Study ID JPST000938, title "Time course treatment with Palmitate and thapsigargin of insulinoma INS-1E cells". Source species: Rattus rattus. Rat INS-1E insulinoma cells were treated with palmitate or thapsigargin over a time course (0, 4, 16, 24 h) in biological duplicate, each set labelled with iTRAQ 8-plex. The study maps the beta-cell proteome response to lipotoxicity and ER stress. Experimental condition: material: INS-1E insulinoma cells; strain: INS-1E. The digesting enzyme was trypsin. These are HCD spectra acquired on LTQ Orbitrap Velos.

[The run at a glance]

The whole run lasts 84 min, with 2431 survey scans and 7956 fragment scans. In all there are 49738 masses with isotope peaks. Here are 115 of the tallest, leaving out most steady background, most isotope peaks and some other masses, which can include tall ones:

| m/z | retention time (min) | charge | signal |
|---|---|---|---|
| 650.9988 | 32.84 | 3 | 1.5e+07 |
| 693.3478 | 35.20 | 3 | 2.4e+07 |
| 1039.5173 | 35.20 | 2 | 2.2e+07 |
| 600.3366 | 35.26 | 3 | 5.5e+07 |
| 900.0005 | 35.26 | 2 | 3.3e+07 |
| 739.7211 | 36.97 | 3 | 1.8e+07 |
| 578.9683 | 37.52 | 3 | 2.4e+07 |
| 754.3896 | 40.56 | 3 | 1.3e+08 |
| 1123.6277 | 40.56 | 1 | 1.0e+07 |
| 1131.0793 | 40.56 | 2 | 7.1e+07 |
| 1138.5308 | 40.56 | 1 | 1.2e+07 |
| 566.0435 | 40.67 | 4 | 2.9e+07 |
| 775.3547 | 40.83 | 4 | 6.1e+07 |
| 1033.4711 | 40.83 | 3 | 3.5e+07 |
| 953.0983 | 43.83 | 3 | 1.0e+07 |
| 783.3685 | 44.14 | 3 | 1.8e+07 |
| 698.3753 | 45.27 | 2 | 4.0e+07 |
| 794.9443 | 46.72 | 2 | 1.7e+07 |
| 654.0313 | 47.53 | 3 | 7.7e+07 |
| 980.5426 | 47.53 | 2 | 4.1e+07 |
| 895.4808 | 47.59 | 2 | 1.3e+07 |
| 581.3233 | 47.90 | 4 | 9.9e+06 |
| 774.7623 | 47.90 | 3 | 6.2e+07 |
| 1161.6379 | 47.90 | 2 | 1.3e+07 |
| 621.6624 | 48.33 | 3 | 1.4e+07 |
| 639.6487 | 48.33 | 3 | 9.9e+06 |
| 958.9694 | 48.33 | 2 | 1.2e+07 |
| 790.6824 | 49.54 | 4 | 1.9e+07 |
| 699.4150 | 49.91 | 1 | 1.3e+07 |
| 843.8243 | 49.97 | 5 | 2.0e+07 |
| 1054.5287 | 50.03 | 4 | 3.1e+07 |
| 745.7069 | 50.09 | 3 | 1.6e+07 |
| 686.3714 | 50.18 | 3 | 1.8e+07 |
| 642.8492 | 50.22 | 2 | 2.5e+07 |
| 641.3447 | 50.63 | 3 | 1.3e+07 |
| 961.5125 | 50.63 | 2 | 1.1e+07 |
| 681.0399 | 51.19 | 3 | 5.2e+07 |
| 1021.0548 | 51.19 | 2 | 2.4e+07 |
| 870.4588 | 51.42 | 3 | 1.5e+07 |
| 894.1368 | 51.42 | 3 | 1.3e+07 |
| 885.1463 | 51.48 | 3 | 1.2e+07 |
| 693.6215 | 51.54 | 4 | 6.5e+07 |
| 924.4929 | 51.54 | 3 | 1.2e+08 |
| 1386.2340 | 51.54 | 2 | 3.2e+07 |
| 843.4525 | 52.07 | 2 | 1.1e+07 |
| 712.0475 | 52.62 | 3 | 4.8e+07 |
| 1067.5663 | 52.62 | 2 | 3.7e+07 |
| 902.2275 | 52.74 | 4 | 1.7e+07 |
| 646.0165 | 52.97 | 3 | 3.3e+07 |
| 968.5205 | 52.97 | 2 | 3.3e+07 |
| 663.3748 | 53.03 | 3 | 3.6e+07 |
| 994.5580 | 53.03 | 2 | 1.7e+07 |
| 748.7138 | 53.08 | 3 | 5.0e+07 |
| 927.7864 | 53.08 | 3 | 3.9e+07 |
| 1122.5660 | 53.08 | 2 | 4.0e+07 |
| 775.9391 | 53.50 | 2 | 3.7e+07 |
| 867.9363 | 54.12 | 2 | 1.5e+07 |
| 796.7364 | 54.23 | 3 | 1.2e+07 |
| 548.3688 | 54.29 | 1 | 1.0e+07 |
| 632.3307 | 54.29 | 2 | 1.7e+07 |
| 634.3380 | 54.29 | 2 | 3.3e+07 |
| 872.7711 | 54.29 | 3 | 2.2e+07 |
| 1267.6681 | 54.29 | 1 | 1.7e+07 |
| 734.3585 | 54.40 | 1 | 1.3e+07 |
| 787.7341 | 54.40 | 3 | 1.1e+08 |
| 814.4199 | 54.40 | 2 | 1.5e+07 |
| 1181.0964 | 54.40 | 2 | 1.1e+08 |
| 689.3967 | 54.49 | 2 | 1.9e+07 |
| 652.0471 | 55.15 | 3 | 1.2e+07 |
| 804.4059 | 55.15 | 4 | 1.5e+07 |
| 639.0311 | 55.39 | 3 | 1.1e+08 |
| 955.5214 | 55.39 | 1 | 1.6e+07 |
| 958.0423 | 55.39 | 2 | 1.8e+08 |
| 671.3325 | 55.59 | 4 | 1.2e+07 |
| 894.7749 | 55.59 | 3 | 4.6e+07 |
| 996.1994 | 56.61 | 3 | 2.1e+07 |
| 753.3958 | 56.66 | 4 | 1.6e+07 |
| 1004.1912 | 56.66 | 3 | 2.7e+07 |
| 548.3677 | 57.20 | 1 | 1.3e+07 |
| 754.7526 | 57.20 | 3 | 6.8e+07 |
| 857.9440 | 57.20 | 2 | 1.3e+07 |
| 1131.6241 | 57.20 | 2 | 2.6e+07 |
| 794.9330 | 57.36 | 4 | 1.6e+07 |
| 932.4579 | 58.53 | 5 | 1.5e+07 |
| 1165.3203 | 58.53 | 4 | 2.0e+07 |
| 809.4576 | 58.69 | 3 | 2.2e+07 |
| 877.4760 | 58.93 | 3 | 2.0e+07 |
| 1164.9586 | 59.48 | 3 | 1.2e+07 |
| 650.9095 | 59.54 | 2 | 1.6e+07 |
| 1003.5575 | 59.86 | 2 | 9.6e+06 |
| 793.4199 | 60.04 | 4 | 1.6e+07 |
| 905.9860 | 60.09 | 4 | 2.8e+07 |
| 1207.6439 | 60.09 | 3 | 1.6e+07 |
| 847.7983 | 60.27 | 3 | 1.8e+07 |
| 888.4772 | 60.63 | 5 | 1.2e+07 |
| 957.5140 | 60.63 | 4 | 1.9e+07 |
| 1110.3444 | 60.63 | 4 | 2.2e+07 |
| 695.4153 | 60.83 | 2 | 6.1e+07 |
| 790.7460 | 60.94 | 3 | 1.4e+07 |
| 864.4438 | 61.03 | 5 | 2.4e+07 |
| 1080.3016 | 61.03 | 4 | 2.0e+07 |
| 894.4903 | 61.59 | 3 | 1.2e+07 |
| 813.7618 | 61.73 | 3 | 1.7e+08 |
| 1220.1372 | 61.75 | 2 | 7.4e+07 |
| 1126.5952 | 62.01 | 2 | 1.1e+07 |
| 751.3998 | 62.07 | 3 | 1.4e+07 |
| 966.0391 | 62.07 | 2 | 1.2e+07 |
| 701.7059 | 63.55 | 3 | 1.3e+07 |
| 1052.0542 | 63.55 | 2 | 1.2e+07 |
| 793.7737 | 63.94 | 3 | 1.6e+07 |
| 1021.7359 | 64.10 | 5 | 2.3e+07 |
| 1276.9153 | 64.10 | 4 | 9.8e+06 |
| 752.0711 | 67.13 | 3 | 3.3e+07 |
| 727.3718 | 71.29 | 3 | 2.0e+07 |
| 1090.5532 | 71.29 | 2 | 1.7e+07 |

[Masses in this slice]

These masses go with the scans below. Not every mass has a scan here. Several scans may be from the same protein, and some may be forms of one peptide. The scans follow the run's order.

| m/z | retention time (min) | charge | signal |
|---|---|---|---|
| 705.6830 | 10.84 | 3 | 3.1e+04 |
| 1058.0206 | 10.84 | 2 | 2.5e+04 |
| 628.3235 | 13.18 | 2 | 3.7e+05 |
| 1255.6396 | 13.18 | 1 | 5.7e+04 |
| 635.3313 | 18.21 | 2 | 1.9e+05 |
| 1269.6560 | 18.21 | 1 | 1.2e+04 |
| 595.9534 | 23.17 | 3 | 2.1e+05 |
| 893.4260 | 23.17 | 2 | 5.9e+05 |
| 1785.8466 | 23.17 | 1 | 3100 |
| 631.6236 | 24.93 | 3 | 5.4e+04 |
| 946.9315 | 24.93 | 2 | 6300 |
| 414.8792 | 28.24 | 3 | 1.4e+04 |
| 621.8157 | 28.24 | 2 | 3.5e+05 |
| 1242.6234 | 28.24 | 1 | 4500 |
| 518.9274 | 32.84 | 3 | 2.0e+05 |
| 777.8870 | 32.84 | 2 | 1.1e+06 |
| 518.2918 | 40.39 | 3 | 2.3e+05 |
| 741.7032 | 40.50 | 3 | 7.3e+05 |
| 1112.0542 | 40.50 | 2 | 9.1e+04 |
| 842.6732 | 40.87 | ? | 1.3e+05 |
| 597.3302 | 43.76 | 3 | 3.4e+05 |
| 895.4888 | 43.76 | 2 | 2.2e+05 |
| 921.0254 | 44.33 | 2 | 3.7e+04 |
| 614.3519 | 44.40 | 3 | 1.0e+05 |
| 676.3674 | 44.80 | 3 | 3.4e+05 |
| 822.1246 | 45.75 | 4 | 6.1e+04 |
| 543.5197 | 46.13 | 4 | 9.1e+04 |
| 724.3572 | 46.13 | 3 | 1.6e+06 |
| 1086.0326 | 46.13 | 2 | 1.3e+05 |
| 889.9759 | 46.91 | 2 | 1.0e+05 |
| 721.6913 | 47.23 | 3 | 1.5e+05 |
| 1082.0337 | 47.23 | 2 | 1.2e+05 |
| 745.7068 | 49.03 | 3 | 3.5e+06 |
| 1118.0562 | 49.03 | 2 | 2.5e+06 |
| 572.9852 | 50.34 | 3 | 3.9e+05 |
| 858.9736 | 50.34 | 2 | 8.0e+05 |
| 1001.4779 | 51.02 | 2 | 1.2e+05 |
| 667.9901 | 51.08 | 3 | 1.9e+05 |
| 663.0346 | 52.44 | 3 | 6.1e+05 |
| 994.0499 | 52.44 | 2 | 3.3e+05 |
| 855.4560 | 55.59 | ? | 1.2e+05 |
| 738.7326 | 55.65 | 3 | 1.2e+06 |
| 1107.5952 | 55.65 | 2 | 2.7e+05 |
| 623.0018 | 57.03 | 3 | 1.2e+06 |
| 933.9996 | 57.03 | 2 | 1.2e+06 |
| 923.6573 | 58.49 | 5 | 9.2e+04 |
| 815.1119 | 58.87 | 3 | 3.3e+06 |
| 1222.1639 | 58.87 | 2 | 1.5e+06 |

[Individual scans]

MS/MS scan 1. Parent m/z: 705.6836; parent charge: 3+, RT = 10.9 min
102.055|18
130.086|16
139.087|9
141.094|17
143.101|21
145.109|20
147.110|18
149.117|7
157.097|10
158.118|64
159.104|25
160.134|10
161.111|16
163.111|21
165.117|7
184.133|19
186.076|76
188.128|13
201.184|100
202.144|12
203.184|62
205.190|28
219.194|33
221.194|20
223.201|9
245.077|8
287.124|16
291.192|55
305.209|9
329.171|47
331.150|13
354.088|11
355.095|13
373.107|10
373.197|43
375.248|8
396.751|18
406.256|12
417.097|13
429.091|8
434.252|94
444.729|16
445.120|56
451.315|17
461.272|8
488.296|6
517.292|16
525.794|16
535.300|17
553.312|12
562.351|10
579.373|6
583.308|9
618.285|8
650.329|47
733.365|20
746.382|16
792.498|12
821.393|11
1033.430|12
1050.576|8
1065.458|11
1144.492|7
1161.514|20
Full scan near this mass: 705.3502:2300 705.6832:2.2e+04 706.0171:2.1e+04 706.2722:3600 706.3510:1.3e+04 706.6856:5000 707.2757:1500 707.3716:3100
Best hit: [iTRAQ8plex]-ETN[Deamidated]GNEDEEGRQK[iTRAQ8plex]
Probability correct: 0.98
Source protein: Probable ATP-dependent RNA helicase DDX23 (Ddx23, A6KC96, Rattus norvegicus)
Explained peaks: 102.055 immonium E; 305.209 tag ion; 396.751 y4++; 406.256 a1; 434.252 b1; 451.315 y1; 461.272 y5++; 517.292 b2-H2O; 525.794 y6++; 535.300 b2; 562.351 y2-NH3; 579.373 y2; 583.308 y7++; 650.329 b3; 733.365 y10++; 792.498 y4; 821.393 b5; 1050.576 y6; 1065.458 b7

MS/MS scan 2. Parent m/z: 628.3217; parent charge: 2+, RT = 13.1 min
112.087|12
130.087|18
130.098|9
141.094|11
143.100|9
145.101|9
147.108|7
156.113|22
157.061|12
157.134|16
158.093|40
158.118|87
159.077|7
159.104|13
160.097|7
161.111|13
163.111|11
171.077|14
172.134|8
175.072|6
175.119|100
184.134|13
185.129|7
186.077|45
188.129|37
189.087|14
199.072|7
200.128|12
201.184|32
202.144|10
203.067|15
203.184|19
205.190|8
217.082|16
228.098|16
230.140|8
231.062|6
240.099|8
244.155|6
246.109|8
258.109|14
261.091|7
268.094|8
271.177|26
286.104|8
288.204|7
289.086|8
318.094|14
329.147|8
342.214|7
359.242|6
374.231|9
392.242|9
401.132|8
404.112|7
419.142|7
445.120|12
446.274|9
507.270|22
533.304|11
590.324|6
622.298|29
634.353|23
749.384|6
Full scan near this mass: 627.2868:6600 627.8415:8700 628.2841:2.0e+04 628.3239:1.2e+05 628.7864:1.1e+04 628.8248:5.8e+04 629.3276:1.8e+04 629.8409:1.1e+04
Best hit: [iTRAQ8plex]-SDDTSSALR
Probability correct: 0.99
Source protein: FAS-associated death domain protein (Fadd, Q8R2E7, Rattus norvegicus)
Explained peaks: 112.087 immonium R-NH3; 158.093 y1-NH3; 175.119 y1; 228.098 internal-SSA-H2O; 246.109 internal-SSA; 271.177 y2-NH3; 288.204 y2; 342.214 y3-NH3; 359.242 y3; 392.242 b1; 419.142 internal-DDTS; 446.274 y4; 507.270 b2; 533.304 y5; 622.298 b3; 634.353 y6; 749.384 y7

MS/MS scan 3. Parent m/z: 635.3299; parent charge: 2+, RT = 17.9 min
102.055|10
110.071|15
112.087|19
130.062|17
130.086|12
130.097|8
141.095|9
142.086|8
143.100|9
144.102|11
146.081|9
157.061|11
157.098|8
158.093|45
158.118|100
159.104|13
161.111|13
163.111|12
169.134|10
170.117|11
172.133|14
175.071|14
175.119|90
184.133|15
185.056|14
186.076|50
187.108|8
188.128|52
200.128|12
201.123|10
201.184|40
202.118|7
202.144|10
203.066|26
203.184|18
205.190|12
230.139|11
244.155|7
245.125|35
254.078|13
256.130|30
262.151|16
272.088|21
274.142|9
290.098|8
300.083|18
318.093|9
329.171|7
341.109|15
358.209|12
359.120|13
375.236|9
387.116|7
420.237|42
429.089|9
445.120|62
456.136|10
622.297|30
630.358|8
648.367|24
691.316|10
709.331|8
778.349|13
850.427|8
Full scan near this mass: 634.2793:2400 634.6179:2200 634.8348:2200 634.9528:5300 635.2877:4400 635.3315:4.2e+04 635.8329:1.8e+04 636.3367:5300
Best hit: [iTRAQ8plex]-DSDSSVLSR
Probability correct: 0.99
Source protein: TSC22 domain family, member 2 (Tsc22d2, D3ZDW3, Rattus norvegicus)
Explained peaks: 112.087 immonium R-NH3; 158.093 y1-NH3; 175.119 y1; 245.125 y2-NH3; 256.130 internal-SSV-H2O; 262.151 y2; 272.088 internal-SDS-H2O; 274.142 internal-SSV; 290.098 internal-SDS; 358.209 y3-NH3; 375.236 y3; 420.237 b1; 622.297 b3; 630.358 y6-H2O; 648.367 y6; 691.316 b4-H2O; 709.331 b4; 778.349 b5-H2O; 850.427 y8

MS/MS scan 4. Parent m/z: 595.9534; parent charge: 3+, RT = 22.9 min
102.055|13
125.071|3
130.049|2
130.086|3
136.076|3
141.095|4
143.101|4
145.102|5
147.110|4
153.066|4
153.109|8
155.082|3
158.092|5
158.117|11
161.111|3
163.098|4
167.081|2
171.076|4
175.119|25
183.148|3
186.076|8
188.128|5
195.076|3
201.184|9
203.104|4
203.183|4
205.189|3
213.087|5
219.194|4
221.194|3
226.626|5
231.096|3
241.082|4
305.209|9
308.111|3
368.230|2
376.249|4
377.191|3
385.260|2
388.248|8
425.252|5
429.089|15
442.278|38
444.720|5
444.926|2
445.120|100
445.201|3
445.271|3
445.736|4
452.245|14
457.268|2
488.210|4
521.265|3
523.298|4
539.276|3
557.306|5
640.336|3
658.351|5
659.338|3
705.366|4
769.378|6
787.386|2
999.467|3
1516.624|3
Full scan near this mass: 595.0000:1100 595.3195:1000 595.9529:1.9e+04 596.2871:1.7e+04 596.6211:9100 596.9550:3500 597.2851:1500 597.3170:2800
Best hit: [iTRAQ8plex]-M[Oxidation]STETEETDGPLR
Probability correct: 0.99
Source protein: Ubiquitin carboxyl-terminal hydrolase 15 (Usp15, Q9R085, Rattus norvegicus)
Explained peaks: 102.055 immonium E; 158.092 y1-NH3; 175.119 y1; 305.209 tag ion; 368.230 y3-NH3; 385.260 y3; 425.252 y4-NH3; 442.278 y4; 452.245 b1; 521.265 b2-H2O; 539.276 b2; 557.306 y5; 640.336 b3; 658.351 y6; 705.366 b4-CH4SO; 769.378 b4; 787.386 y7; 999.467 b6

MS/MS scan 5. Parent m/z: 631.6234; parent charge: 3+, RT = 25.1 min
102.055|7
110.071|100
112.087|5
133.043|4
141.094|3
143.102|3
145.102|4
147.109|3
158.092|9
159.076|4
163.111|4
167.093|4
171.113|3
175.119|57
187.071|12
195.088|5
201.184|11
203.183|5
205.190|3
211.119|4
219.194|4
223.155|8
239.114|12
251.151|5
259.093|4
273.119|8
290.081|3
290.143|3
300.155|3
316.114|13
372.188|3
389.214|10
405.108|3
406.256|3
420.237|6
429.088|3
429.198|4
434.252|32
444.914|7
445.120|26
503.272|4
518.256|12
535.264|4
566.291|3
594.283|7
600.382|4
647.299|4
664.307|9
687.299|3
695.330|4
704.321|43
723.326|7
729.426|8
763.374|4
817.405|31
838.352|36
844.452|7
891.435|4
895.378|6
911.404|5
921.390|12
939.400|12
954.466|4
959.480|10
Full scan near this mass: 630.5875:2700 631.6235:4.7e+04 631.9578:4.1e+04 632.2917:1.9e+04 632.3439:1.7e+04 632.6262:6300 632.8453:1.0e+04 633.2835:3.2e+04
Best hit: [iTRAQ8plex]-EC[Carbamidomethyl]EDTHLGEEVDR
Probability correct: 0.99
Source protein: Nardilysin (Nrdc, P47245, Rattus norvegicus)
Explained peaks: 102.055 immonium E; 110.071 immonium H; 112.087 immonium R-NH3; 133.043 immonium C(cam); 158.092 y1-NH3; 159.076 internal-GE-CO; 171.113 internal-LG; 175.119 y1; 187.071 internal-GE; 211.119 internal-TH-CO; 223.155 internal-HL-CO; 239.114 internal-TH; 251.151 internal-HL; 259.093 internal-EE; 273.119 y2-NH3; 290.081 internal-C[Carbamidomethyl]E; 290.143 y2; 300.155 internal-LGE; 316.114 internal-GEE; 372.188 y3-NH3; 389.214 y3; 405.108 internal-C[Carbamidomethyl]ED; 406.256 a1; 429.198 internal-LGEE; 434.252 b1; 518.256 y4; 566.291 a2; 594.283 b2; 647.299 y5; 687.299 y6-NH3; 695.330 a3; 704.321 y6; 723.326 b3; 817.405 y7; 838.352 b4; 911.404 a5; 921.390 b5-H2O; 939.400 b5; 954.466 y8

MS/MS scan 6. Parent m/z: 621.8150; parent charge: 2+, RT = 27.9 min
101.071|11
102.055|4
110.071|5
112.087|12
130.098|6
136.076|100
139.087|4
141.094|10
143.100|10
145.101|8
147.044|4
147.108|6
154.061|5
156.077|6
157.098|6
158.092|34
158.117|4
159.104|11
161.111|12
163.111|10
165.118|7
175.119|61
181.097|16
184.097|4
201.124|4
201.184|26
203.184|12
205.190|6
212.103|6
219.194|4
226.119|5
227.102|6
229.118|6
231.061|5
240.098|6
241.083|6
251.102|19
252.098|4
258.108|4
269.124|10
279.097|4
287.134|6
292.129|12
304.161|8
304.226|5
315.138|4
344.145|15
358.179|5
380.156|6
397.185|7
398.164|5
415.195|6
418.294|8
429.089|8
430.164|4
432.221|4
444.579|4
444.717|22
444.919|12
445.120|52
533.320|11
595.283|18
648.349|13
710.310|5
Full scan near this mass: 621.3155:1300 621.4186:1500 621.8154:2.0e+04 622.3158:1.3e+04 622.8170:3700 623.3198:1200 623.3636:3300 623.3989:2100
Best hit: [iTRAQ8plex]-LDDYQER
Probability correct: 0.99
Source protein: Caprin-1 (Caprin1, Q5M9G3, Rattus norvegicus)
Explained peaks: 101.071 immonium Q; 102.055 immonium E; 112.087 immonium R-NH3; 136.076 immonium Y; 158.092 y1-NH3; 175.119 y1; 287.134 y2-NH3; 304.161 y2; 415.195 y3-NH3; 418.294 b1; 432.221 y3; 533.320 b2; 595.283 y4; 648.349 b3; 710.310 y5

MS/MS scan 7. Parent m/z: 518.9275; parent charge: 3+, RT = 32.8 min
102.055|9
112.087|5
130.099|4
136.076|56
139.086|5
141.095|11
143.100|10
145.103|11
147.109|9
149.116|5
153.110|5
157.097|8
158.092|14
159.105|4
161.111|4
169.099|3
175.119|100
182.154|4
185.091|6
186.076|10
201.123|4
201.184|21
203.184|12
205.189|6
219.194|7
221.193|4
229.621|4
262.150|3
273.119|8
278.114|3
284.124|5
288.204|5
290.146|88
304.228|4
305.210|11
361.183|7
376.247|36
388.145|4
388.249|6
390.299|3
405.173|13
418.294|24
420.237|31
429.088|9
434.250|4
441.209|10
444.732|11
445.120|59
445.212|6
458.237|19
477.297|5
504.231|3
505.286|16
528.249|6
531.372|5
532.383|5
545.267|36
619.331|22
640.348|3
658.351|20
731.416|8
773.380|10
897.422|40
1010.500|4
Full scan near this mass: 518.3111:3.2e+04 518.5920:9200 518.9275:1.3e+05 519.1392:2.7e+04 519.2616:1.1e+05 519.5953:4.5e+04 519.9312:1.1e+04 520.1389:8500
Best hit: [iTRAQ8plex]-AENYDISPADR
Probability correct: 0.99
Source protein: Ubiquitin-like modifier-activating enzyme 1 (Uba1, Q5U300, Rattus norvegicus)
Explained peaks: 102.055 immonium E; 112.087 immonium R-NH3; 136.076 immonium Y; 157.097 internal-SP-CO; 158.092 y1-NH3; 169.099 internal-PA; 175.119 y1; 185.091 internal-SP; 201.123 internal-IS; 229.621 y4++; 273.119 y2-NH3; 278.114 internal-NY; 284.124 internal-PAD; 290.146 y2; 305.210 tag ion; 361.183 y3; 376.247 b1; 441.209 y4-NH3; 458.237 y4; 477.297 a2; 505.286 b2; 528.249 y5-NH3; 545.267 y5; 619.331 b3; 640.348 y6-H2O; 658.351 y6; 773.380 y7; 897.422 b5; 1010.500 b6

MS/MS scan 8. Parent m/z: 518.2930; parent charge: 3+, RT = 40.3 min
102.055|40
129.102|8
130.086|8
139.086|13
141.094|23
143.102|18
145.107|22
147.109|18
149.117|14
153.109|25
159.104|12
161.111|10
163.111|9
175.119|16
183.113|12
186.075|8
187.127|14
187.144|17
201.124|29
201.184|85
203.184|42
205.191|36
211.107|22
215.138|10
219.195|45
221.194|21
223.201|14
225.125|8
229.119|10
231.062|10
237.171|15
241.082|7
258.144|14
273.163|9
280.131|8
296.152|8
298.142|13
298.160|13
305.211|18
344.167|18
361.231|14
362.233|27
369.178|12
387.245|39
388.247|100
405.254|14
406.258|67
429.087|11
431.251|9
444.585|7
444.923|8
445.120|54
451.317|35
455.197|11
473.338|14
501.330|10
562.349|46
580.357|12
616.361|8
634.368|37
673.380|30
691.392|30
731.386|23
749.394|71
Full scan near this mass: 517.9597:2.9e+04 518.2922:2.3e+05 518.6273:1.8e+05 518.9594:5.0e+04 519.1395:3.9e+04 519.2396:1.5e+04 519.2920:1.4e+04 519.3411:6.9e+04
Best hit: unassigned

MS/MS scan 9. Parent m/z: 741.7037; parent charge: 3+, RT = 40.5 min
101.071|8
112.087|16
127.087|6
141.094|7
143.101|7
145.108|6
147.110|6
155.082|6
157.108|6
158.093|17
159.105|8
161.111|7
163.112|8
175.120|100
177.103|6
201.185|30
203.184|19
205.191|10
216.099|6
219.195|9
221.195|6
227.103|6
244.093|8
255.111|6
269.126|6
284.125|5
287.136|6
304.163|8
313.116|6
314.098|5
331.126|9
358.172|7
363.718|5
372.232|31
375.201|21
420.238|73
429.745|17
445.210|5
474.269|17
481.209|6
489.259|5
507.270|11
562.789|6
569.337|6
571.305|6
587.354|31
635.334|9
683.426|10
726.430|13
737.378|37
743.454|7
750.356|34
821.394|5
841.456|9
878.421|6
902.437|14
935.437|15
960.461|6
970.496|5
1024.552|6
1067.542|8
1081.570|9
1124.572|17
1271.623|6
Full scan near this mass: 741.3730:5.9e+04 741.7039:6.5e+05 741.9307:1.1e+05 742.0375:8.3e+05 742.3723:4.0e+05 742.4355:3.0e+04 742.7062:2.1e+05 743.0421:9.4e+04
Best hit: [iTRAQ8plex]-DSQDAGGFGPEDRLVAER
Probability correct: 0.99
Source protein: Plectin (Plec, P30427, Rattus norvegicus)
Explained peaks: 101.071 immonium Q; 112.087 immonium R-NH3; 127.087 internal-GP-CO; 155.082 internal-GP; 157.108 y1-H2O; 158.093 y1-NH3; 175.120 y1; 216.099 internal-SQ; 227.103 internal-PE; 244.093 internal-QD; 284.125 internal-GPE; 287.136 y2-NH3; 304.163 y2; 313.116 internal-SQD-H2O; 331.126 internal-SQD; 358.172 y3-NH3; 363.718 y6-NH3++; 372.232 y6++; 375.201 y3; 420.238 b1; 429.745 y7++; 474.269 y4; 489.259 b2-H2O; 507.270 b2; 562.789 y10-NH3++; 569.337 y5-H2O; 571.305 y10++; 587.354 y5; 635.334 b3; 726.430 y6-NH3; 737.378 y14++; 743.454 y6; 750.356 b4; 821.394 b5; 841.456 y7-NH3; 878.421 b6; 902.437 y17++; 935.437 b7; 970.496 y8-NH3; 1067.542 y9-NH3; 1124.572 y10-NH3

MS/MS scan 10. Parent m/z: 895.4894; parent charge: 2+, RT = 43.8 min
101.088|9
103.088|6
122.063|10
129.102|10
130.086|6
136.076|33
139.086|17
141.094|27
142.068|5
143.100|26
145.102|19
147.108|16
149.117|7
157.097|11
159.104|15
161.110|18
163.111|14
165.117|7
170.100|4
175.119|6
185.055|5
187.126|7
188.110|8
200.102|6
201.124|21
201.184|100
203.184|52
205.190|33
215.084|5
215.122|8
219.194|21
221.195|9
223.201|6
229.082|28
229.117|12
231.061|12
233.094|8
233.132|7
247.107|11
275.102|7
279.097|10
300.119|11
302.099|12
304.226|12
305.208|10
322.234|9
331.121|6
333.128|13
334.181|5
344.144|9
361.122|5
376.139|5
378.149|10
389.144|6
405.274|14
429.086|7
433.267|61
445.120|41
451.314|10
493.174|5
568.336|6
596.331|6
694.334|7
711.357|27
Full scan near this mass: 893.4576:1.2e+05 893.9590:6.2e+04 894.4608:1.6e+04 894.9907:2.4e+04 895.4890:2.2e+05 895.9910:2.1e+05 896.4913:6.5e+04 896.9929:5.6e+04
Best hit: [iTRAQ8plex]-QYDIDDAITK[iTRAQ8plex]
Probability correct: 0.90
Source protein: a variant or close relative of Plectin (Plec, P30427, Rattus norvegicus)
Explained peaks: 136.076 immonium Y; 305.208 tag ion; 405.274 a1; 433.267 b1; 451.314 y1; 568.336 a2; 596.331 b2; 694.334 b3-NH3; 711.357 b3

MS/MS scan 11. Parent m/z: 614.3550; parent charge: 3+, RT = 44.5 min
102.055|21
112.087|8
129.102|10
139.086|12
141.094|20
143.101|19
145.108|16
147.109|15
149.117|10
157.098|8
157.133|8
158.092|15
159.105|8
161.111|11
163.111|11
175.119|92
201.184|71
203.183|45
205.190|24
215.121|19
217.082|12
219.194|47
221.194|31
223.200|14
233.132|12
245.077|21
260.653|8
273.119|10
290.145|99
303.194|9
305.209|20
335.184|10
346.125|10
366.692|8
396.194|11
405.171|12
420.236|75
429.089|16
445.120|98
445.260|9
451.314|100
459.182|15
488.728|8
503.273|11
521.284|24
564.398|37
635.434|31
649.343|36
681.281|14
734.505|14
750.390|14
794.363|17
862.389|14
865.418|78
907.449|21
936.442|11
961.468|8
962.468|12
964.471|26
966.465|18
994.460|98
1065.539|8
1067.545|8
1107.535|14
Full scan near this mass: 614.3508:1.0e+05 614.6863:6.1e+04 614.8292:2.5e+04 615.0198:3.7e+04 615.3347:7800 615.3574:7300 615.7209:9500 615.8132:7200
Best hit: [iTRAQ8plex]-DTQTDEIVALK[iTRAQ8plex]
Probability correct: 0.99
Source protein: Cyclin-dependent kinase 10 (Cdk10, Q4KM47, Rattus norvegicus)
Explained peaks: 102.055 immonium E; 305.209 tag ion; 346.125 internal-TDE; 420.236 b1; 451.314 y1; 503.273 b2-H2O; 521.284 b2; 564.398 y2; 635.434 y3; 649.343 b3; 734.505 y4; 750.390 b4; 865.418 b5; 966.465 a6; 994.460 b6; 1107.535 b7

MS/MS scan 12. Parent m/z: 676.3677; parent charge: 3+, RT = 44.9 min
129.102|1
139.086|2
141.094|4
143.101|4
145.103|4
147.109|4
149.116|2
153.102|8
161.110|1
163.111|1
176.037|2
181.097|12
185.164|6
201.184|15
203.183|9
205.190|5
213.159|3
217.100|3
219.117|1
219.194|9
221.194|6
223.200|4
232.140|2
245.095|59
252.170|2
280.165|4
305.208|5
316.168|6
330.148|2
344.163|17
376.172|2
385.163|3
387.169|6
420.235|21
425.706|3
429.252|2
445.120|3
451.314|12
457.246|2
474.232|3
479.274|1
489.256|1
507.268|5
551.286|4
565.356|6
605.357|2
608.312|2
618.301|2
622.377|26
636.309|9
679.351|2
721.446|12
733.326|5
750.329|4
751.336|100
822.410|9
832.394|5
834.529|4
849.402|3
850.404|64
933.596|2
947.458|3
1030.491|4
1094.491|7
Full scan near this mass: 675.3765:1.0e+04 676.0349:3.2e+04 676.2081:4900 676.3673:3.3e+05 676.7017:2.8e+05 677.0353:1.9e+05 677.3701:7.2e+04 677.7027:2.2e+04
Best hit: [iTRAQ8plex]-DSEDVPM[Oxidation]VLVGNK[iTRAQ8plex]
Probability correct: 0.99
Source protein: GTPase KRas (Kras, P08644, Rattus norvegicus)
Explained peaks: 185.164 internal-VL-CO; 213.159 internal-VL; 217.100 internal-PM[Oxidation]-CO; 245.095 internal-PM[Oxidation]; 305.208 tag ion; 344.163 internal-VPM[Oxidation]; 420.235 b1; 451.314 y1; 457.246 internal-PM[Oxidation]VL; 479.274 a2; 489.256 b2-H2O; 507.268 b2; 565.356 y2; 605.357 y3-NH3; 608.312 a3; 618.301 b3-H2O; 622.377 y3; 636.309 b3; 721.446 y4; 733.326 b4-H2O; 751.336 b4; 822.410 a5; 832.394 b5-H2O; 834.529 y5; 850.404 b5; 933.596 y6; 947.458 b6; 1030.491 b7-CH4SO; 1094.491 b7

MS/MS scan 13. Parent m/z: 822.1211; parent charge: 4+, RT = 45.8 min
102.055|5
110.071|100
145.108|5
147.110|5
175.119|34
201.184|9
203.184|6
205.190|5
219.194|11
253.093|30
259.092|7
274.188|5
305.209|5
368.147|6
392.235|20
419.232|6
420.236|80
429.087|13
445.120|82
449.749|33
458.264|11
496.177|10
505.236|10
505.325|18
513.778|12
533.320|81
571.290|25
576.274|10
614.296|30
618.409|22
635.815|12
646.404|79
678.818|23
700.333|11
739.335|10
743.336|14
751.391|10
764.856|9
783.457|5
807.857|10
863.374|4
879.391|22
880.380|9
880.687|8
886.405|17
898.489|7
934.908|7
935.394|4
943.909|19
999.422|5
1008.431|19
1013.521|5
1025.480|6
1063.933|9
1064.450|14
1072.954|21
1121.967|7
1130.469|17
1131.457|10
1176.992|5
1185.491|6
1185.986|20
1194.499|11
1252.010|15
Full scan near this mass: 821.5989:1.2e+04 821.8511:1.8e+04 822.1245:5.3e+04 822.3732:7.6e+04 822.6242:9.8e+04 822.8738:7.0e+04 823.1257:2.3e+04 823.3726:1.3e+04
Best hit: unknown

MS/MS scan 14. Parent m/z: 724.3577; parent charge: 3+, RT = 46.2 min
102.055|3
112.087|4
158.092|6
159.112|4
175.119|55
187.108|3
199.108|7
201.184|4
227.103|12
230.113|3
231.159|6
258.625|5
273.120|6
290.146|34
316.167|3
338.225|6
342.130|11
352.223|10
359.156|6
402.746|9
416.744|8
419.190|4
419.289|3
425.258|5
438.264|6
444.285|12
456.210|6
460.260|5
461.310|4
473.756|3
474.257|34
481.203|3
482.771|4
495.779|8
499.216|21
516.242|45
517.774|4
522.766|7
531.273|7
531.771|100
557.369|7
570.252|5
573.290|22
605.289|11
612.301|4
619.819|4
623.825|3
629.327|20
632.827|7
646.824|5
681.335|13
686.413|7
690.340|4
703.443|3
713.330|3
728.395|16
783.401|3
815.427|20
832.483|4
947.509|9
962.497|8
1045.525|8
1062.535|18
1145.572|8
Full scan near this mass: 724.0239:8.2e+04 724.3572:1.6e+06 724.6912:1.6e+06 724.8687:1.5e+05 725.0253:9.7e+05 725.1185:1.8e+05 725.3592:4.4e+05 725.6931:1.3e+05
Best hit: [iTRAQ8plex]-RLEEDDM[Oxidation]FSVLPEDR
Probability correct: 0.99
Source protein: ATP-binding cassette subfamily C member 4 (Abcc4, F1M3J4, Rattus norvegicus)
Explained peaks: 102.055 immonium E; 112.087 immonium R-NH3; 158.092 y1-NH3; 159.112 internal-SV-CO; 175.119 y1; 187.108 internal-SV; 199.108 internal-PE-CO; 227.103 internal-PE; 231.159 b1++; 258.625 y4++; 273.120 y2-NH3; 290.146 y2; 342.130 internal-PED; 352.223 b3++; 416.744 b4++; 419.190 y3; 461.310 b1; 474.257 b5++; 499.216 y4-NH3; 516.242 y4; 522.766 b6-H2O++; 531.771 b6++; 557.369 b2-NH3; 605.289 b7++; 612.301 y5-NH3; 629.327 y5; 686.413 b3-NH3; 703.443 b3; 713.330 b9-H2O++; 728.395 y6; 815.427 y7; 832.483 b4; 947.509 b5; 962.497 y8; 1045.525 y9-CH4SO; 1062.535 b6; 1145.572 b7-CH4SO

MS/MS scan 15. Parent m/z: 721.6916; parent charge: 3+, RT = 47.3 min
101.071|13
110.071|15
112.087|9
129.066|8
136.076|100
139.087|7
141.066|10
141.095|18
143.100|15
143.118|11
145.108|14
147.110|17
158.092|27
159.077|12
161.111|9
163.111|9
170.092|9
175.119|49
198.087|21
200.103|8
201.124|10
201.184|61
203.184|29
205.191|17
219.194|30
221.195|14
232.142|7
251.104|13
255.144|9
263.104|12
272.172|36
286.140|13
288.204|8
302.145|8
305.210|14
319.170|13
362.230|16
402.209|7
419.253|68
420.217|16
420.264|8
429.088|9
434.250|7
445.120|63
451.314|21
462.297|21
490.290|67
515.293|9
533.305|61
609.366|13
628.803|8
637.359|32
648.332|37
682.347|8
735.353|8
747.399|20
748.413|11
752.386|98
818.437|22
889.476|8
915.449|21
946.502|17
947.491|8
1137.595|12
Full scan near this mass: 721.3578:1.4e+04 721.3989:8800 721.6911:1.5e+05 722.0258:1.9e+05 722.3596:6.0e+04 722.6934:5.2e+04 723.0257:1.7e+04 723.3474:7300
Best hit: [iTRAQ8plex]-NAFDYSGGTGAAVDLTSGR
Probability correct: 0.99
Source protein: Protein piccolo (Pclo, Q9JKS6, Rattus norvegicus)
Explained peaks: 101.071 internal-GA-CO; 112.087 immonium R-NH3; 129.066 internal-GA; 136.076 immonium Y; 141.066 internal-GT-H2O; 158.092 y1-NH3; 159.077 internal-GT; 175.119 y1; 200.103 internal-GAA; 232.142 y2; 251.104 internal-YS; 263.104 internal-FD; 286.140 internal-AVD; 302.145 y3-NH3; 305.210 tag ion; 319.170 y3; 402.209 y4-H2O; 419.253 b1; 420.217 y4; 420.264 b1 iso1; 462.297 a2; 490.290 b2; 515.293 y5-H2O; 533.305 y5; 609.366 a3; 637.359 b3; 648.332 y6; 735.353 b4-NH3; 747.399 y7; 748.413 y7 iso1; 752.386 b4; 818.437 y8; 889.476 y9; 915.449 b5; 946.502 y10; 947.491 y10 iso1

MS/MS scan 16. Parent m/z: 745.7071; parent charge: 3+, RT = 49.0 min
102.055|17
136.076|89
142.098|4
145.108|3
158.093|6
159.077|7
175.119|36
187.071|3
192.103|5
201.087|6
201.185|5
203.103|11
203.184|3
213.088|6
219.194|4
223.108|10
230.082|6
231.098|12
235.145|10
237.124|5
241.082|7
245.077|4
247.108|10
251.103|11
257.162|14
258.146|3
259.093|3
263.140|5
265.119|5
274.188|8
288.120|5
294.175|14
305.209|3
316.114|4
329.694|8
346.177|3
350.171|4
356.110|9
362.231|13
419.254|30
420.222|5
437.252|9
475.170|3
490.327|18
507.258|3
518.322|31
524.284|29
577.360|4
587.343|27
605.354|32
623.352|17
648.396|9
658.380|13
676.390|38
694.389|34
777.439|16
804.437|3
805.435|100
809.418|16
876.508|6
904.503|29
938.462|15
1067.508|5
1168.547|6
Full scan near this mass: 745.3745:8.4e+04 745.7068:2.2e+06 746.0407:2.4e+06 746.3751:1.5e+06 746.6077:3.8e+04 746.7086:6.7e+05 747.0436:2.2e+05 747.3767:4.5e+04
Best hit: [iTRAQ8plex]-GGVSAEVYTEEDAVSYVR
Probability correct: 0.99
Source protein: cAMP-dependent protein kinase type I-beta regulatory subunit (Prkar1b, P81377, Rattus norvegicus)
Explained peaks: 102.055 immonium E; 136.076 immonium Y; 158.093 y1-NH3; 159.077 internal-SA; 175.119 y1; 187.071 internal-DA; 201.087 internal-AE; 203.103 internal-TE-CO; 213.088 internal-TE-H2O; 223.108 internal-SY-CO; 231.098 internal-TE; 235.145 internal-VY-CO; 237.124 internal-YT-CO; 241.082 internal-EE-H2O; 245.077 internal-ED; 247.108 internal-YT-H2O; 251.103 internal-SY; 257.162 y2-NH3; 258.146 internal-VSA; 259.093 internal-EE; 263.140 internal-VY; 265.119 internal-YT; 274.188 y2; 288.120 internal-SAE; 305.209 tag ion; 316.114 internal-EDA; 350.171 internal-VSY; 362.231 b1; 419.254 b2; 420.222 y3-NH3; 437.252 y3; 475.170 internal-TEED; 490.327 a3; 507.258 y4-NH3; 518.322 b3; 524.284 y4; 577.360 a4; 587.343 b4-H2O; 605.354 b4; 623.352 y5; 648.396 a5; 658.380 b5-H2O; 676.390 b5; 694.389 y6; 777.439 a6; 805.435 b6; 809.418 y7; 876.508 a7; 904.503 b7; 938.462 y8; 1067.508 y9; 1168.547 y10

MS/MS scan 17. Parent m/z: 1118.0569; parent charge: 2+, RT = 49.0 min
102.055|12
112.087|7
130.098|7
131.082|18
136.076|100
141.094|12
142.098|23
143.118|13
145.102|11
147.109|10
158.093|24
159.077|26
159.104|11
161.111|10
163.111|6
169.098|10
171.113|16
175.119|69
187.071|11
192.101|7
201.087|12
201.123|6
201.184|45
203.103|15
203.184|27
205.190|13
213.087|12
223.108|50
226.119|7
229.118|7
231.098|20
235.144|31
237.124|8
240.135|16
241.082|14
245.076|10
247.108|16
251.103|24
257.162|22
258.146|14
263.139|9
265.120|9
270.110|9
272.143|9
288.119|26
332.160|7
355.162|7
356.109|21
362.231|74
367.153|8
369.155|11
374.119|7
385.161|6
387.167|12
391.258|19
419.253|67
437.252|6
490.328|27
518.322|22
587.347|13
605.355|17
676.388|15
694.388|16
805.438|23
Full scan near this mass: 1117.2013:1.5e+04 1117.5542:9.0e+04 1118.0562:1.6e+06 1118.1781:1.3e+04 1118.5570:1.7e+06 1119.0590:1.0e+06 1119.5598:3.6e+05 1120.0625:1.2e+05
The same neutral mass as scan 16, in a different charge state and at about the same time. Shared peaks include scan 16's b2, b3, b4, b5, b6, y1, y3 and y6.
Best hit: [iTRAQ8plex]-GGVSAEVYTEEDAVSYVR
Probability correct: 0.99
Source protein: cAMP-dependent protein kinase type I-beta regulatory subunit (Prkar1b, P81377, Rattus norvegicus)
Explained peaks: 102.055 immonium E; 112.087 immonium R-NH3; 131.082 internal-SA-CO; 136.076 immonium Y; 143.118 internal-AV-CO; 158.093 y1-NH3; 159.077 internal-SA; 171.113 internal-AV; 175.119 y1; 187.071 internal-DA; 201.087 internal-AE; 201.123 internal-EV-CO; 203.103 internal-TE-CO; 213.087 internal-TE-H2O; 223.108 internal-SY-CO; 229.118 internal-EV; 231.098 internal-TE; 235.144 internal-VY-CO; 237.124 internal-YT-CO; 240.135 internal-VSA-H2O; 245.076 internal-ED; 247.108 internal-YT-H2O; 251.103 internal-SY; 257.162 y2-NH3; 258.146 internal-VSA; 263.139 internal-VY; 265.120 internal-YT; 270.110 internal-SAE-H2O; 288.119 internal-SAE; 356.109 internal-EED-H2O; 362.231 b1; 374.119 internal-EED; 391.258 a2; 419.253 b2; 437.252 y3; 490.328 a3; 518.322 b3; 587.347 b4-H2O; 605.355 b4; 676.388 b5; 694.388 y6; 805.438 b6

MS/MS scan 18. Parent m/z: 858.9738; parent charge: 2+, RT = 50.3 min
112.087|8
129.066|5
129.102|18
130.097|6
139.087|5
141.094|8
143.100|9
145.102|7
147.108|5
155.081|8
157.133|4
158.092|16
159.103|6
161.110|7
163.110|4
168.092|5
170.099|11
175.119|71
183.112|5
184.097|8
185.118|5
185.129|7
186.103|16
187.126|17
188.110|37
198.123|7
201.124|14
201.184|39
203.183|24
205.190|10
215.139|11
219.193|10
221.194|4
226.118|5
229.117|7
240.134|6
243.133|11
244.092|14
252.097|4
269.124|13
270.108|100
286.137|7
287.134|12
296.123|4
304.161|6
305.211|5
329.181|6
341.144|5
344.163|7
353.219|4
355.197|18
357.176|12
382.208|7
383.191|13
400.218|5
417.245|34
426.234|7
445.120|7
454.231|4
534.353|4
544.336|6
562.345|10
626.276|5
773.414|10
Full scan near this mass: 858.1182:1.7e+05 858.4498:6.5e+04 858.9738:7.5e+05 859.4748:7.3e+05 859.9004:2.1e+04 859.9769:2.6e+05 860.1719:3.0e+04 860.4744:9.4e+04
Best hit: [Acetyl]-SK[iTRAQ8plex]LPGDLAGDLER
Probability correct: 0.90
Source protein: StAR-related lipid transfer protein 3 (Stard3, A0A9K3Y7H2, Rattus norvegicus)
Explained peaks: 112.087 immonium R-NH3; 158.092 y1-NH3; 175.119 y1; 244.092 internal-AGD; 270.108 internal-PGD; 286.137 internal-GDL; 287.134 y2-NH3; 304.161 y2; 305.211 tag ion; 357.176 internal-GDLA; 383.191 internal-LPGD; 400.218 y3-NH3; 417.245 y3; 454.231 internal-PGDLA; 534.353 a2; 544.336 b2-H2O; 562.345 b2; 773.414 y7

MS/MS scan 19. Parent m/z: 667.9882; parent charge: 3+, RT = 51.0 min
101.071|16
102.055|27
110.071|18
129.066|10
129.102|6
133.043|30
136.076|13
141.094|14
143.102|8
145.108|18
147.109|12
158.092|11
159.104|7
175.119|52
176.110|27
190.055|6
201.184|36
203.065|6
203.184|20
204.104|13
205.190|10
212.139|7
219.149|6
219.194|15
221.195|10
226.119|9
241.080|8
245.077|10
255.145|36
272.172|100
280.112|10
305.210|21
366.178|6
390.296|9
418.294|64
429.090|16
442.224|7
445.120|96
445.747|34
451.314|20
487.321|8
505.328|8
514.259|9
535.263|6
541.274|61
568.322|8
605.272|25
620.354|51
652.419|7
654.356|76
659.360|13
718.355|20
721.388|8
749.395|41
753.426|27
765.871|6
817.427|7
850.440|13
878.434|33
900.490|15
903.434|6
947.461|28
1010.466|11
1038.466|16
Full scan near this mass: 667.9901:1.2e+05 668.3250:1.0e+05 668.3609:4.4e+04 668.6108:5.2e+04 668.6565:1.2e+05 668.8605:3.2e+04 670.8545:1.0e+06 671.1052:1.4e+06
Best hit: [iTRAQ8plex]-ISDEEC[Carbamidomethyl]FVLGM[Oxidation]EPR
Probability correct: 0.99
Source protein: DNA-directed RNA polymerase subunit (Polr2a, D4A5A6, Rattus norvegicus)
Explained peaks: 102.055 immonium E; 133.043 immonium C(cam); 158.092 y1-NH3; 175.119 y1; 255.145 y2-NH3; 272.172 y2; 305.210 tag ion; 390.296 a1; 418.294 b1; 487.321 b2-H2O; 505.328 b2; 541.274 y5-CH4SO; 605.272 y5; 620.354 b3; 654.356 y6-CH4SO; 718.355 y6; 749.395 b4; 753.426 y7-CH4SO; 817.427 y7; 850.440 a5; 878.434 b5; 900.490 y8-CH4SO; 947.461 y8-NH3; 1010.466 a6; 1038.466 b6

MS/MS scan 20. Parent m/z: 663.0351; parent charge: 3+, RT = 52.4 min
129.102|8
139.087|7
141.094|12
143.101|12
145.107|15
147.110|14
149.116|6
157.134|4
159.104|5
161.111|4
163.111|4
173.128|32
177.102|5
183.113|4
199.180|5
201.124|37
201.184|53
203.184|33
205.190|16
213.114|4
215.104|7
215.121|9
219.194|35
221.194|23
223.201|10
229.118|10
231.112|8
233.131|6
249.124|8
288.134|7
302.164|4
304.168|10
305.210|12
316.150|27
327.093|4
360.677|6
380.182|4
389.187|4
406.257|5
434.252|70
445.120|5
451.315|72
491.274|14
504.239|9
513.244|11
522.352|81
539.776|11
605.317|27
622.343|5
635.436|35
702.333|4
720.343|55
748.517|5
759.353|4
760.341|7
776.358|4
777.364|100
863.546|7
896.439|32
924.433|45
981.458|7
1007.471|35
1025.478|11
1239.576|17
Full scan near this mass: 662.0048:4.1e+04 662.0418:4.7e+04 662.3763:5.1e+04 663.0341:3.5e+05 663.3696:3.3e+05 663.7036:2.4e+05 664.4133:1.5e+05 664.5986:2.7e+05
Best hit: [iTRAQ8plex]-EGNDGFTVDILAK[iTRAQ8plex]
Probability correct: 0.99
Source protein: Biorientation of chromosomes in cell division 1-like 1 (Bod1l1, M0RC54, Rattus norvegicus)
Explained peaks: 173.128 internal-TV-CO; 183.113 internal-TV-H2O; 201.124 internal-TV; 215.104 internal-VD; 229.118 internal-DI; 231.112 internal-FT-H2O; 249.124 internal-FT; 305.210 tag ion; 316.150 internal-TVD; 406.257 a1; 434.252 b1; 451.315 y1; 491.274 b2; 522.352 y2; 605.317 b3; 635.436 y3; 702.333 b4-H2O; 720.343 b4; 748.517 y4; 759.353 b5-H2O; 760.341 b5-NH3; 777.364 b5; 863.546 y5; 896.439 a6; 924.433 b6; 1007.471 b7-H2O; 1025.478 b7; 1239.576 b9

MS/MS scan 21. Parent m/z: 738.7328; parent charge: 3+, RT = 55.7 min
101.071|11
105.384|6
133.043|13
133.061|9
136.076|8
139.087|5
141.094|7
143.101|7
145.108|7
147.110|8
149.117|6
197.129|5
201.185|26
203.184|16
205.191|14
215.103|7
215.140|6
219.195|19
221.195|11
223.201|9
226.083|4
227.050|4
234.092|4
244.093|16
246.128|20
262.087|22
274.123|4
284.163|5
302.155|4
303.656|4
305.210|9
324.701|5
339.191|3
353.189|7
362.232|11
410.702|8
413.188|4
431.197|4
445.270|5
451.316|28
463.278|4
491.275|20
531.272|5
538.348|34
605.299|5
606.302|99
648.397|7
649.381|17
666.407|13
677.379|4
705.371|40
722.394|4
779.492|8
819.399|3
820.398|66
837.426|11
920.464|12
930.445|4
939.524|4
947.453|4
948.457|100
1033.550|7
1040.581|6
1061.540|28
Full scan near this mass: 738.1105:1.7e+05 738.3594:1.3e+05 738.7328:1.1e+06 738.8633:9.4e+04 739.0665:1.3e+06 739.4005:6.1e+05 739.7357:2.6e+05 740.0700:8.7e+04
Best hit: [iTRAQ8plex]-GEDVDQLITC[Carbamidomethyl]IQSK[iTRAQ8plex]
Probability correct: 0.99
Source protein: Pyridoxal-dependent decarboxylase domain-containing protein 1 (Pdxdc1, A0A1W2Q6L1, Rattus norvegicus)
Explained peaks: 101.071 immonium Q; 133.043 immonium C(cam); 197.129 internal-IT-H2O; 215.103 internal-DV; 215.140 internal-IT; 234.092 internal-TC[Carbamidomethyl]-CO; 244.093 internal-DQ; 246.128 internal-C[Carbamidomethyl]I-CO; 262.087 internal-TC[Carbamidomethyl]; 274.123 internal-C[Carbamidomethyl]I; 305.210 tag ion; 324.701 y3-H2O++; 362.232 b1; 451.316 y1; 463.278 a2; 491.275 b2; 538.348 y2; 606.302 b3; 648.397 y3-H2O; 649.381 y3-NH3; 666.407 y3; 677.379 a4; 705.371 b4; 779.492 y4; 820.398 b5; 920.464 a6; 930.445 b6-H2O; 939.524 y5; 948.457 b6; 1033.550 a7; 1061.540 b7

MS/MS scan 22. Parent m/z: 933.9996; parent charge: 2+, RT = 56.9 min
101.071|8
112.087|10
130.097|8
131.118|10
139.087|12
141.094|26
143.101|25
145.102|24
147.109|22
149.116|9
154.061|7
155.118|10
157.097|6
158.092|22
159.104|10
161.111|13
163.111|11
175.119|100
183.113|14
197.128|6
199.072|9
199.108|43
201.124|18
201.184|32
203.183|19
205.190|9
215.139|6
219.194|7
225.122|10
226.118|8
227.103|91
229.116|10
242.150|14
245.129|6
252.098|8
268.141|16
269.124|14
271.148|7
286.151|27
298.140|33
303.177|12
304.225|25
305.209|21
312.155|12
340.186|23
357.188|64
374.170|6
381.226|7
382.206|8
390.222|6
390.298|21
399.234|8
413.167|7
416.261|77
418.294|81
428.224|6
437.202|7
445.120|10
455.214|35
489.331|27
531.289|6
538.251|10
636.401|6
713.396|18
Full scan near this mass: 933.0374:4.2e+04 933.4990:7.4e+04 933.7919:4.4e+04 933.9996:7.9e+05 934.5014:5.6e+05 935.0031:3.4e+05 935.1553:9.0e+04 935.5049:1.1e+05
Best hit: [iTRAQ8plex]-IAFPELDM[Oxidation]VDLQR
Probability correct: 0.99
Source protein: Haloacid dehalogenase like hydrolase domain containing 5 (Hdhd5, D3ZQB6, Rattus norvegicus)
Explained peaks: 101.071 immonium Q; 112.087 immonium R-NH3; 158.092 y1-NH3; 175.119 y1; 286.151 y2-NH3; 303.177 y2; 305.209 tag ion; 340.186 internal-PEL; 374.170 internal-FPE; 390.298 a1; 399.234 y3-NH3; 416.261 y3; 418.294 b1; 455.214 internal-PELD; 489.331 b2; 531.289 y4; 636.401 b3; 713.396 y6-CH4SO

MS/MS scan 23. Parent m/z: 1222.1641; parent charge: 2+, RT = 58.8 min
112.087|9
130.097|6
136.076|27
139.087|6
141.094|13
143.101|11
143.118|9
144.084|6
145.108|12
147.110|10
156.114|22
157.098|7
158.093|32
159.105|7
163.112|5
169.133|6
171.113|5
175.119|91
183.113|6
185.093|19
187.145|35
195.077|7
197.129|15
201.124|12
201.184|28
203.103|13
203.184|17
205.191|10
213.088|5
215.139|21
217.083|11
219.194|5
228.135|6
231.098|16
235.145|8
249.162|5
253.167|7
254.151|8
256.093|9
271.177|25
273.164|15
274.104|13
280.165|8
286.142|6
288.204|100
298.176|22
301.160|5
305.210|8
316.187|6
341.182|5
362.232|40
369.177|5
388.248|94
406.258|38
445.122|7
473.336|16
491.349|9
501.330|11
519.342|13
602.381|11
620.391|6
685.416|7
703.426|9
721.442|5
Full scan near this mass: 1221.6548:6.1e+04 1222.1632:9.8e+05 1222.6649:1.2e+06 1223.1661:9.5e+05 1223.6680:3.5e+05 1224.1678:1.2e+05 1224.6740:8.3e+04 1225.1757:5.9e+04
Best hit: [iTRAQ8plex]-TITTLYVGGLGDTITETDLR
Probability correct: 0.90
Source protein: Pre-mRNA-splicing factor RBM22 (Rbm22, Q4V7D7, Rattus norvegicus)
Explained peaks: 112.087 immonium R-NH3; 136.076 immonium Y; 158.093 y1-NH3; 175.119 y1; 228.135 internal-GGL; 256.093 internal-GDT-H2O; 271.177 y2-NH3; 274.104 internal-GDT; 286.142 internal-LGD; 288.204 y2; 298.176 internal-ITT-H2O; 305.210 tag ion; 316.187 internal-ITT; 406.258 b1; 491.349 a2; 501.330 b2-H2O; 519.342 b2; 602.381 b3-H2O; 620.391 b3; 703.426 b4-H2O; 721.442 b4

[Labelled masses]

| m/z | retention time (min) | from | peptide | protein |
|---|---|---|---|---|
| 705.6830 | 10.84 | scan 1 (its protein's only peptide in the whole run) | [iTRAQ8plex]-ETN[Deamidated]GNEDEEGRQK[iTRAQ8plex] | Ddx23 (rests on one peptide) |
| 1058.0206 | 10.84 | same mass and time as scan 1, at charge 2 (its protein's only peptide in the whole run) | [iTRAQ8plex]-ETN[Deamidated]GNEDEEGRQK[iTRAQ8plex] | Ddx23 (rests on one peptide) |
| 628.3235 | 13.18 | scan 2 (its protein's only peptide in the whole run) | [iTRAQ8plex]-SDDTSSALR | Fadd (rests on one peptide) |
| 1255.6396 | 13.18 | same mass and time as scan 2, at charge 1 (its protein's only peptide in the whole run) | [iTRAQ8plex]-SDDTSSALR | Fadd (rests on one peptide) |
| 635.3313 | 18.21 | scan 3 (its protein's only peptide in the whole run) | [iTRAQ8plex]-DSDSSVLSR | Tsc22d2 (rests on one peptide) |
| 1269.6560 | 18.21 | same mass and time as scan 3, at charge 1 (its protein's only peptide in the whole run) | [iTRAQ8plex]-DSDSSVLSR | Tsc22d2 (rests on one peptide) |
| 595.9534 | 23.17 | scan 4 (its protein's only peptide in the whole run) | [iTRAQ8plex]-M[Oxidation]STETEETDGPLR | Usp15 (rests on one peptide) |
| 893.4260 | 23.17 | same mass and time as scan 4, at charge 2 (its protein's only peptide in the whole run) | [iTRAQ8plex]-M[Oxidation]STETEETDGPLR | Usp15 (rests on one peptide) |
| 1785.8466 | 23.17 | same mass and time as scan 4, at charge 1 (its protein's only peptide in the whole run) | [iTRAQ8plex]-M[Oxidation]STETEETDGPLR | Usp15 (rests on one peptide) |
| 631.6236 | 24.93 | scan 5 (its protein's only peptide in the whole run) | [iTRAQ8plex]-EC[Carbamidomethyl]EDTHLGEEVDR | Nrdc (rests on one peptide) |
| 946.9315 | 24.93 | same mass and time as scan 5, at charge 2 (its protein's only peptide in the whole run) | [iTRAQ8plex]-EC[Carbamidomethyl]EDTHLGEEVDR | Nrdc (rests on one peptide) |
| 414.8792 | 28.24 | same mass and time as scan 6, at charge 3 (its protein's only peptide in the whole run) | [iTRAQ8plex]-LDDYQER | Caprin1 (rests on one peptide) |
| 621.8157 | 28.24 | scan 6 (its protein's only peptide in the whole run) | [iTRAQ8plex]-LDDYQER | Caprin1 (rests on one peptide) |
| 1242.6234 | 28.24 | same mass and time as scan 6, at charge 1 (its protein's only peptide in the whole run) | [iTRAQ8plex]-LDDYQER | Caprin1 (rests on one peptide) |
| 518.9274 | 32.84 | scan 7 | [iTRAQ8plex]-AENYDISPADR | Uba1 |
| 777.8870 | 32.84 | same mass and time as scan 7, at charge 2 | [iTRAQ8plex]-AENYDISPADR | Uba1 |
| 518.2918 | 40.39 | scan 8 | unlabelled | - |
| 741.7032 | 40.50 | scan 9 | [iTRAQ8plex]-DSQDAGGFGPEDRLVAER | Plec |
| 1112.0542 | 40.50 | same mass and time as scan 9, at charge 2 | [iTRAQ8plex]-DSQDAGGFGPEDRLVAER | Plec |
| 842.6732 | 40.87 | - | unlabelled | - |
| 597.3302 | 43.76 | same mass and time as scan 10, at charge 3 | [iTRAQ8plex]-QYDIDDAITK[iTRAQ8plex] | a variant or close relative of Plec |
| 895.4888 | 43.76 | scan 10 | [iTRAQ8plex]-QYDIDDAITK[iTRAQ8plex] | a variant or close relative of Plec |
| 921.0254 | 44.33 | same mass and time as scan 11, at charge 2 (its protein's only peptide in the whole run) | [iTRAQ8plex]-DTQTDEIVALK[iTRAQ8plex] | Cdk10 (rests on one peptide) |
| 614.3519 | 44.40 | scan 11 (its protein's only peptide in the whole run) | [iTRAQ8plex]-DTQTDEIVALK[iTRAQ8plex] | Cdk10 (rests on one peptide) |
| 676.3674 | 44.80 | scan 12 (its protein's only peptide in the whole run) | [iTRAQ8plex]-DSEDVPM[Oxidation]VLVGNK[iTRAQ8plex] | Kras (rests on one peptide) |
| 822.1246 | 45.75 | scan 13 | unlabelled | - |
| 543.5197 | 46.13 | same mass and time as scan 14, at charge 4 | [iTRAQ8plex]-RLEEDDM[Oxidation]FSVLPEDR | Abcc4 |
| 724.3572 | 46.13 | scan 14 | [iTRAQ8plex]-RLEEDDM[Oxidation]FSVLPEDR | Abcc4 |
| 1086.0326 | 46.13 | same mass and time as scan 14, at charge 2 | [iTRAQ8plex]-RLEEDDM[Oxidation]FSVLPEDR | Abcc4 |
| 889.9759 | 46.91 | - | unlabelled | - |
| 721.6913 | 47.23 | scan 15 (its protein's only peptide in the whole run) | [iTRAQ8plex]-NAFDYSGGTGAAVDLTSGR | Pclo (rests on one peptide) |
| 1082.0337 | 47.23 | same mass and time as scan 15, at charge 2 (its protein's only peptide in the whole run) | [iTRAQ8plex]-NAFDYSGGTGAAVDLTSGR | Pclo (rests on one peptide) |
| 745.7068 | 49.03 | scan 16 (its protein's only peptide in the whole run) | [iTRAQ8plex]-GGVSAEVYTEEDAVSYVR | Prkar1b (rests on one peptide) |
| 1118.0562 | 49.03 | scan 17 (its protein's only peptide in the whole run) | [iTRAQ8plex]-GGVSAEVYTEEDAVSYVR | Prkar1b (rests on one peptide) |
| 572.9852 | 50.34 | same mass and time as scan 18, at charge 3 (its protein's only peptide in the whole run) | [Acetyl]-SK[iTRAQ8plex]LPGDLAGDLER | Stard3 (rests on one peptide) |
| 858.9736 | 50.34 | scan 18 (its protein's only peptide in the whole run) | [Acetyl]-SK[iTRAQ8plex]LPGDLAGDLER | Stard3 (rests on one peptide) |
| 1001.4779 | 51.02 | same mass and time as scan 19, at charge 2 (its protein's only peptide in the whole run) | [iTRAQ8plex]-ISDEEC[Carbamidomethyl]FVLGM[Oxidation]EPR | Polr2a (rests on one peptide) |
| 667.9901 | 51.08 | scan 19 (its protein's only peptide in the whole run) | [iTRAQ8plex]-ISDEEC[Carbamidomethyl]FVLGM[Oxidation]EPR | Polr2a (rests on one peptide) |
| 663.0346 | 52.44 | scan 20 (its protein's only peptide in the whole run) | [iTRAQ8plex]-EGNDGFTVDILAK[iTRAQ8plex] | Bod1l1 (rests on one peptide) |
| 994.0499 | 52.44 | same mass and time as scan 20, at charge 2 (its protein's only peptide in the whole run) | [iTRAQ8plex]-EGNDGFTVDILAK[iTRAQ8plex] | Bod1l1 (rests on one peptide) |
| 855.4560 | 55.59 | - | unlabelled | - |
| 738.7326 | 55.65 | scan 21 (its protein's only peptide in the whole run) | [iTRAQ8plex]-GEDVDQLITC[Carbamidomethyl]IQSK[iTRAQ8plex] | Pdxdc1 (rests on one peptide) |
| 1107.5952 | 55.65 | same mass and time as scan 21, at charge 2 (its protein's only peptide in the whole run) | [iTRAQ8plex]-GEDVDQLITC[Carbamidomethyl]IQSK[iTRAQ8plex] | Pdxdc1 (rests on one peptide) |
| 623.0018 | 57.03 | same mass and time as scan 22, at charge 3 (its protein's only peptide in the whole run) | [iTRAQ8plex]-IAFPELDM[Oxidation]VDLQR | Hdhd5 (rests on one peptide) |
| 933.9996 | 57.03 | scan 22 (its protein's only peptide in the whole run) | [iTRAQ8plex]-IAFPELDM[Oxidation]VDLQR | Hdhd5 (rests on one peptide) |
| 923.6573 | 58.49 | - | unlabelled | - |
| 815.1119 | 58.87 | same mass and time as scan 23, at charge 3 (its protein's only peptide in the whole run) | [iTRAQ8plex]-TITTLYVGGLGDTITETDLR | Rbm22 (rests on one peptide) |
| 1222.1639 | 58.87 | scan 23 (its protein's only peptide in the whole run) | [iTRAQ8plex]-TITTLYVGGLGDTITETDLR | Rbm22 (rests on one peptide) |

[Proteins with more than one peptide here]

- Scans 9 and 10: 2 peptides of Plectin (Plec, P30427, Rattus norvegicus) or of its close relatives.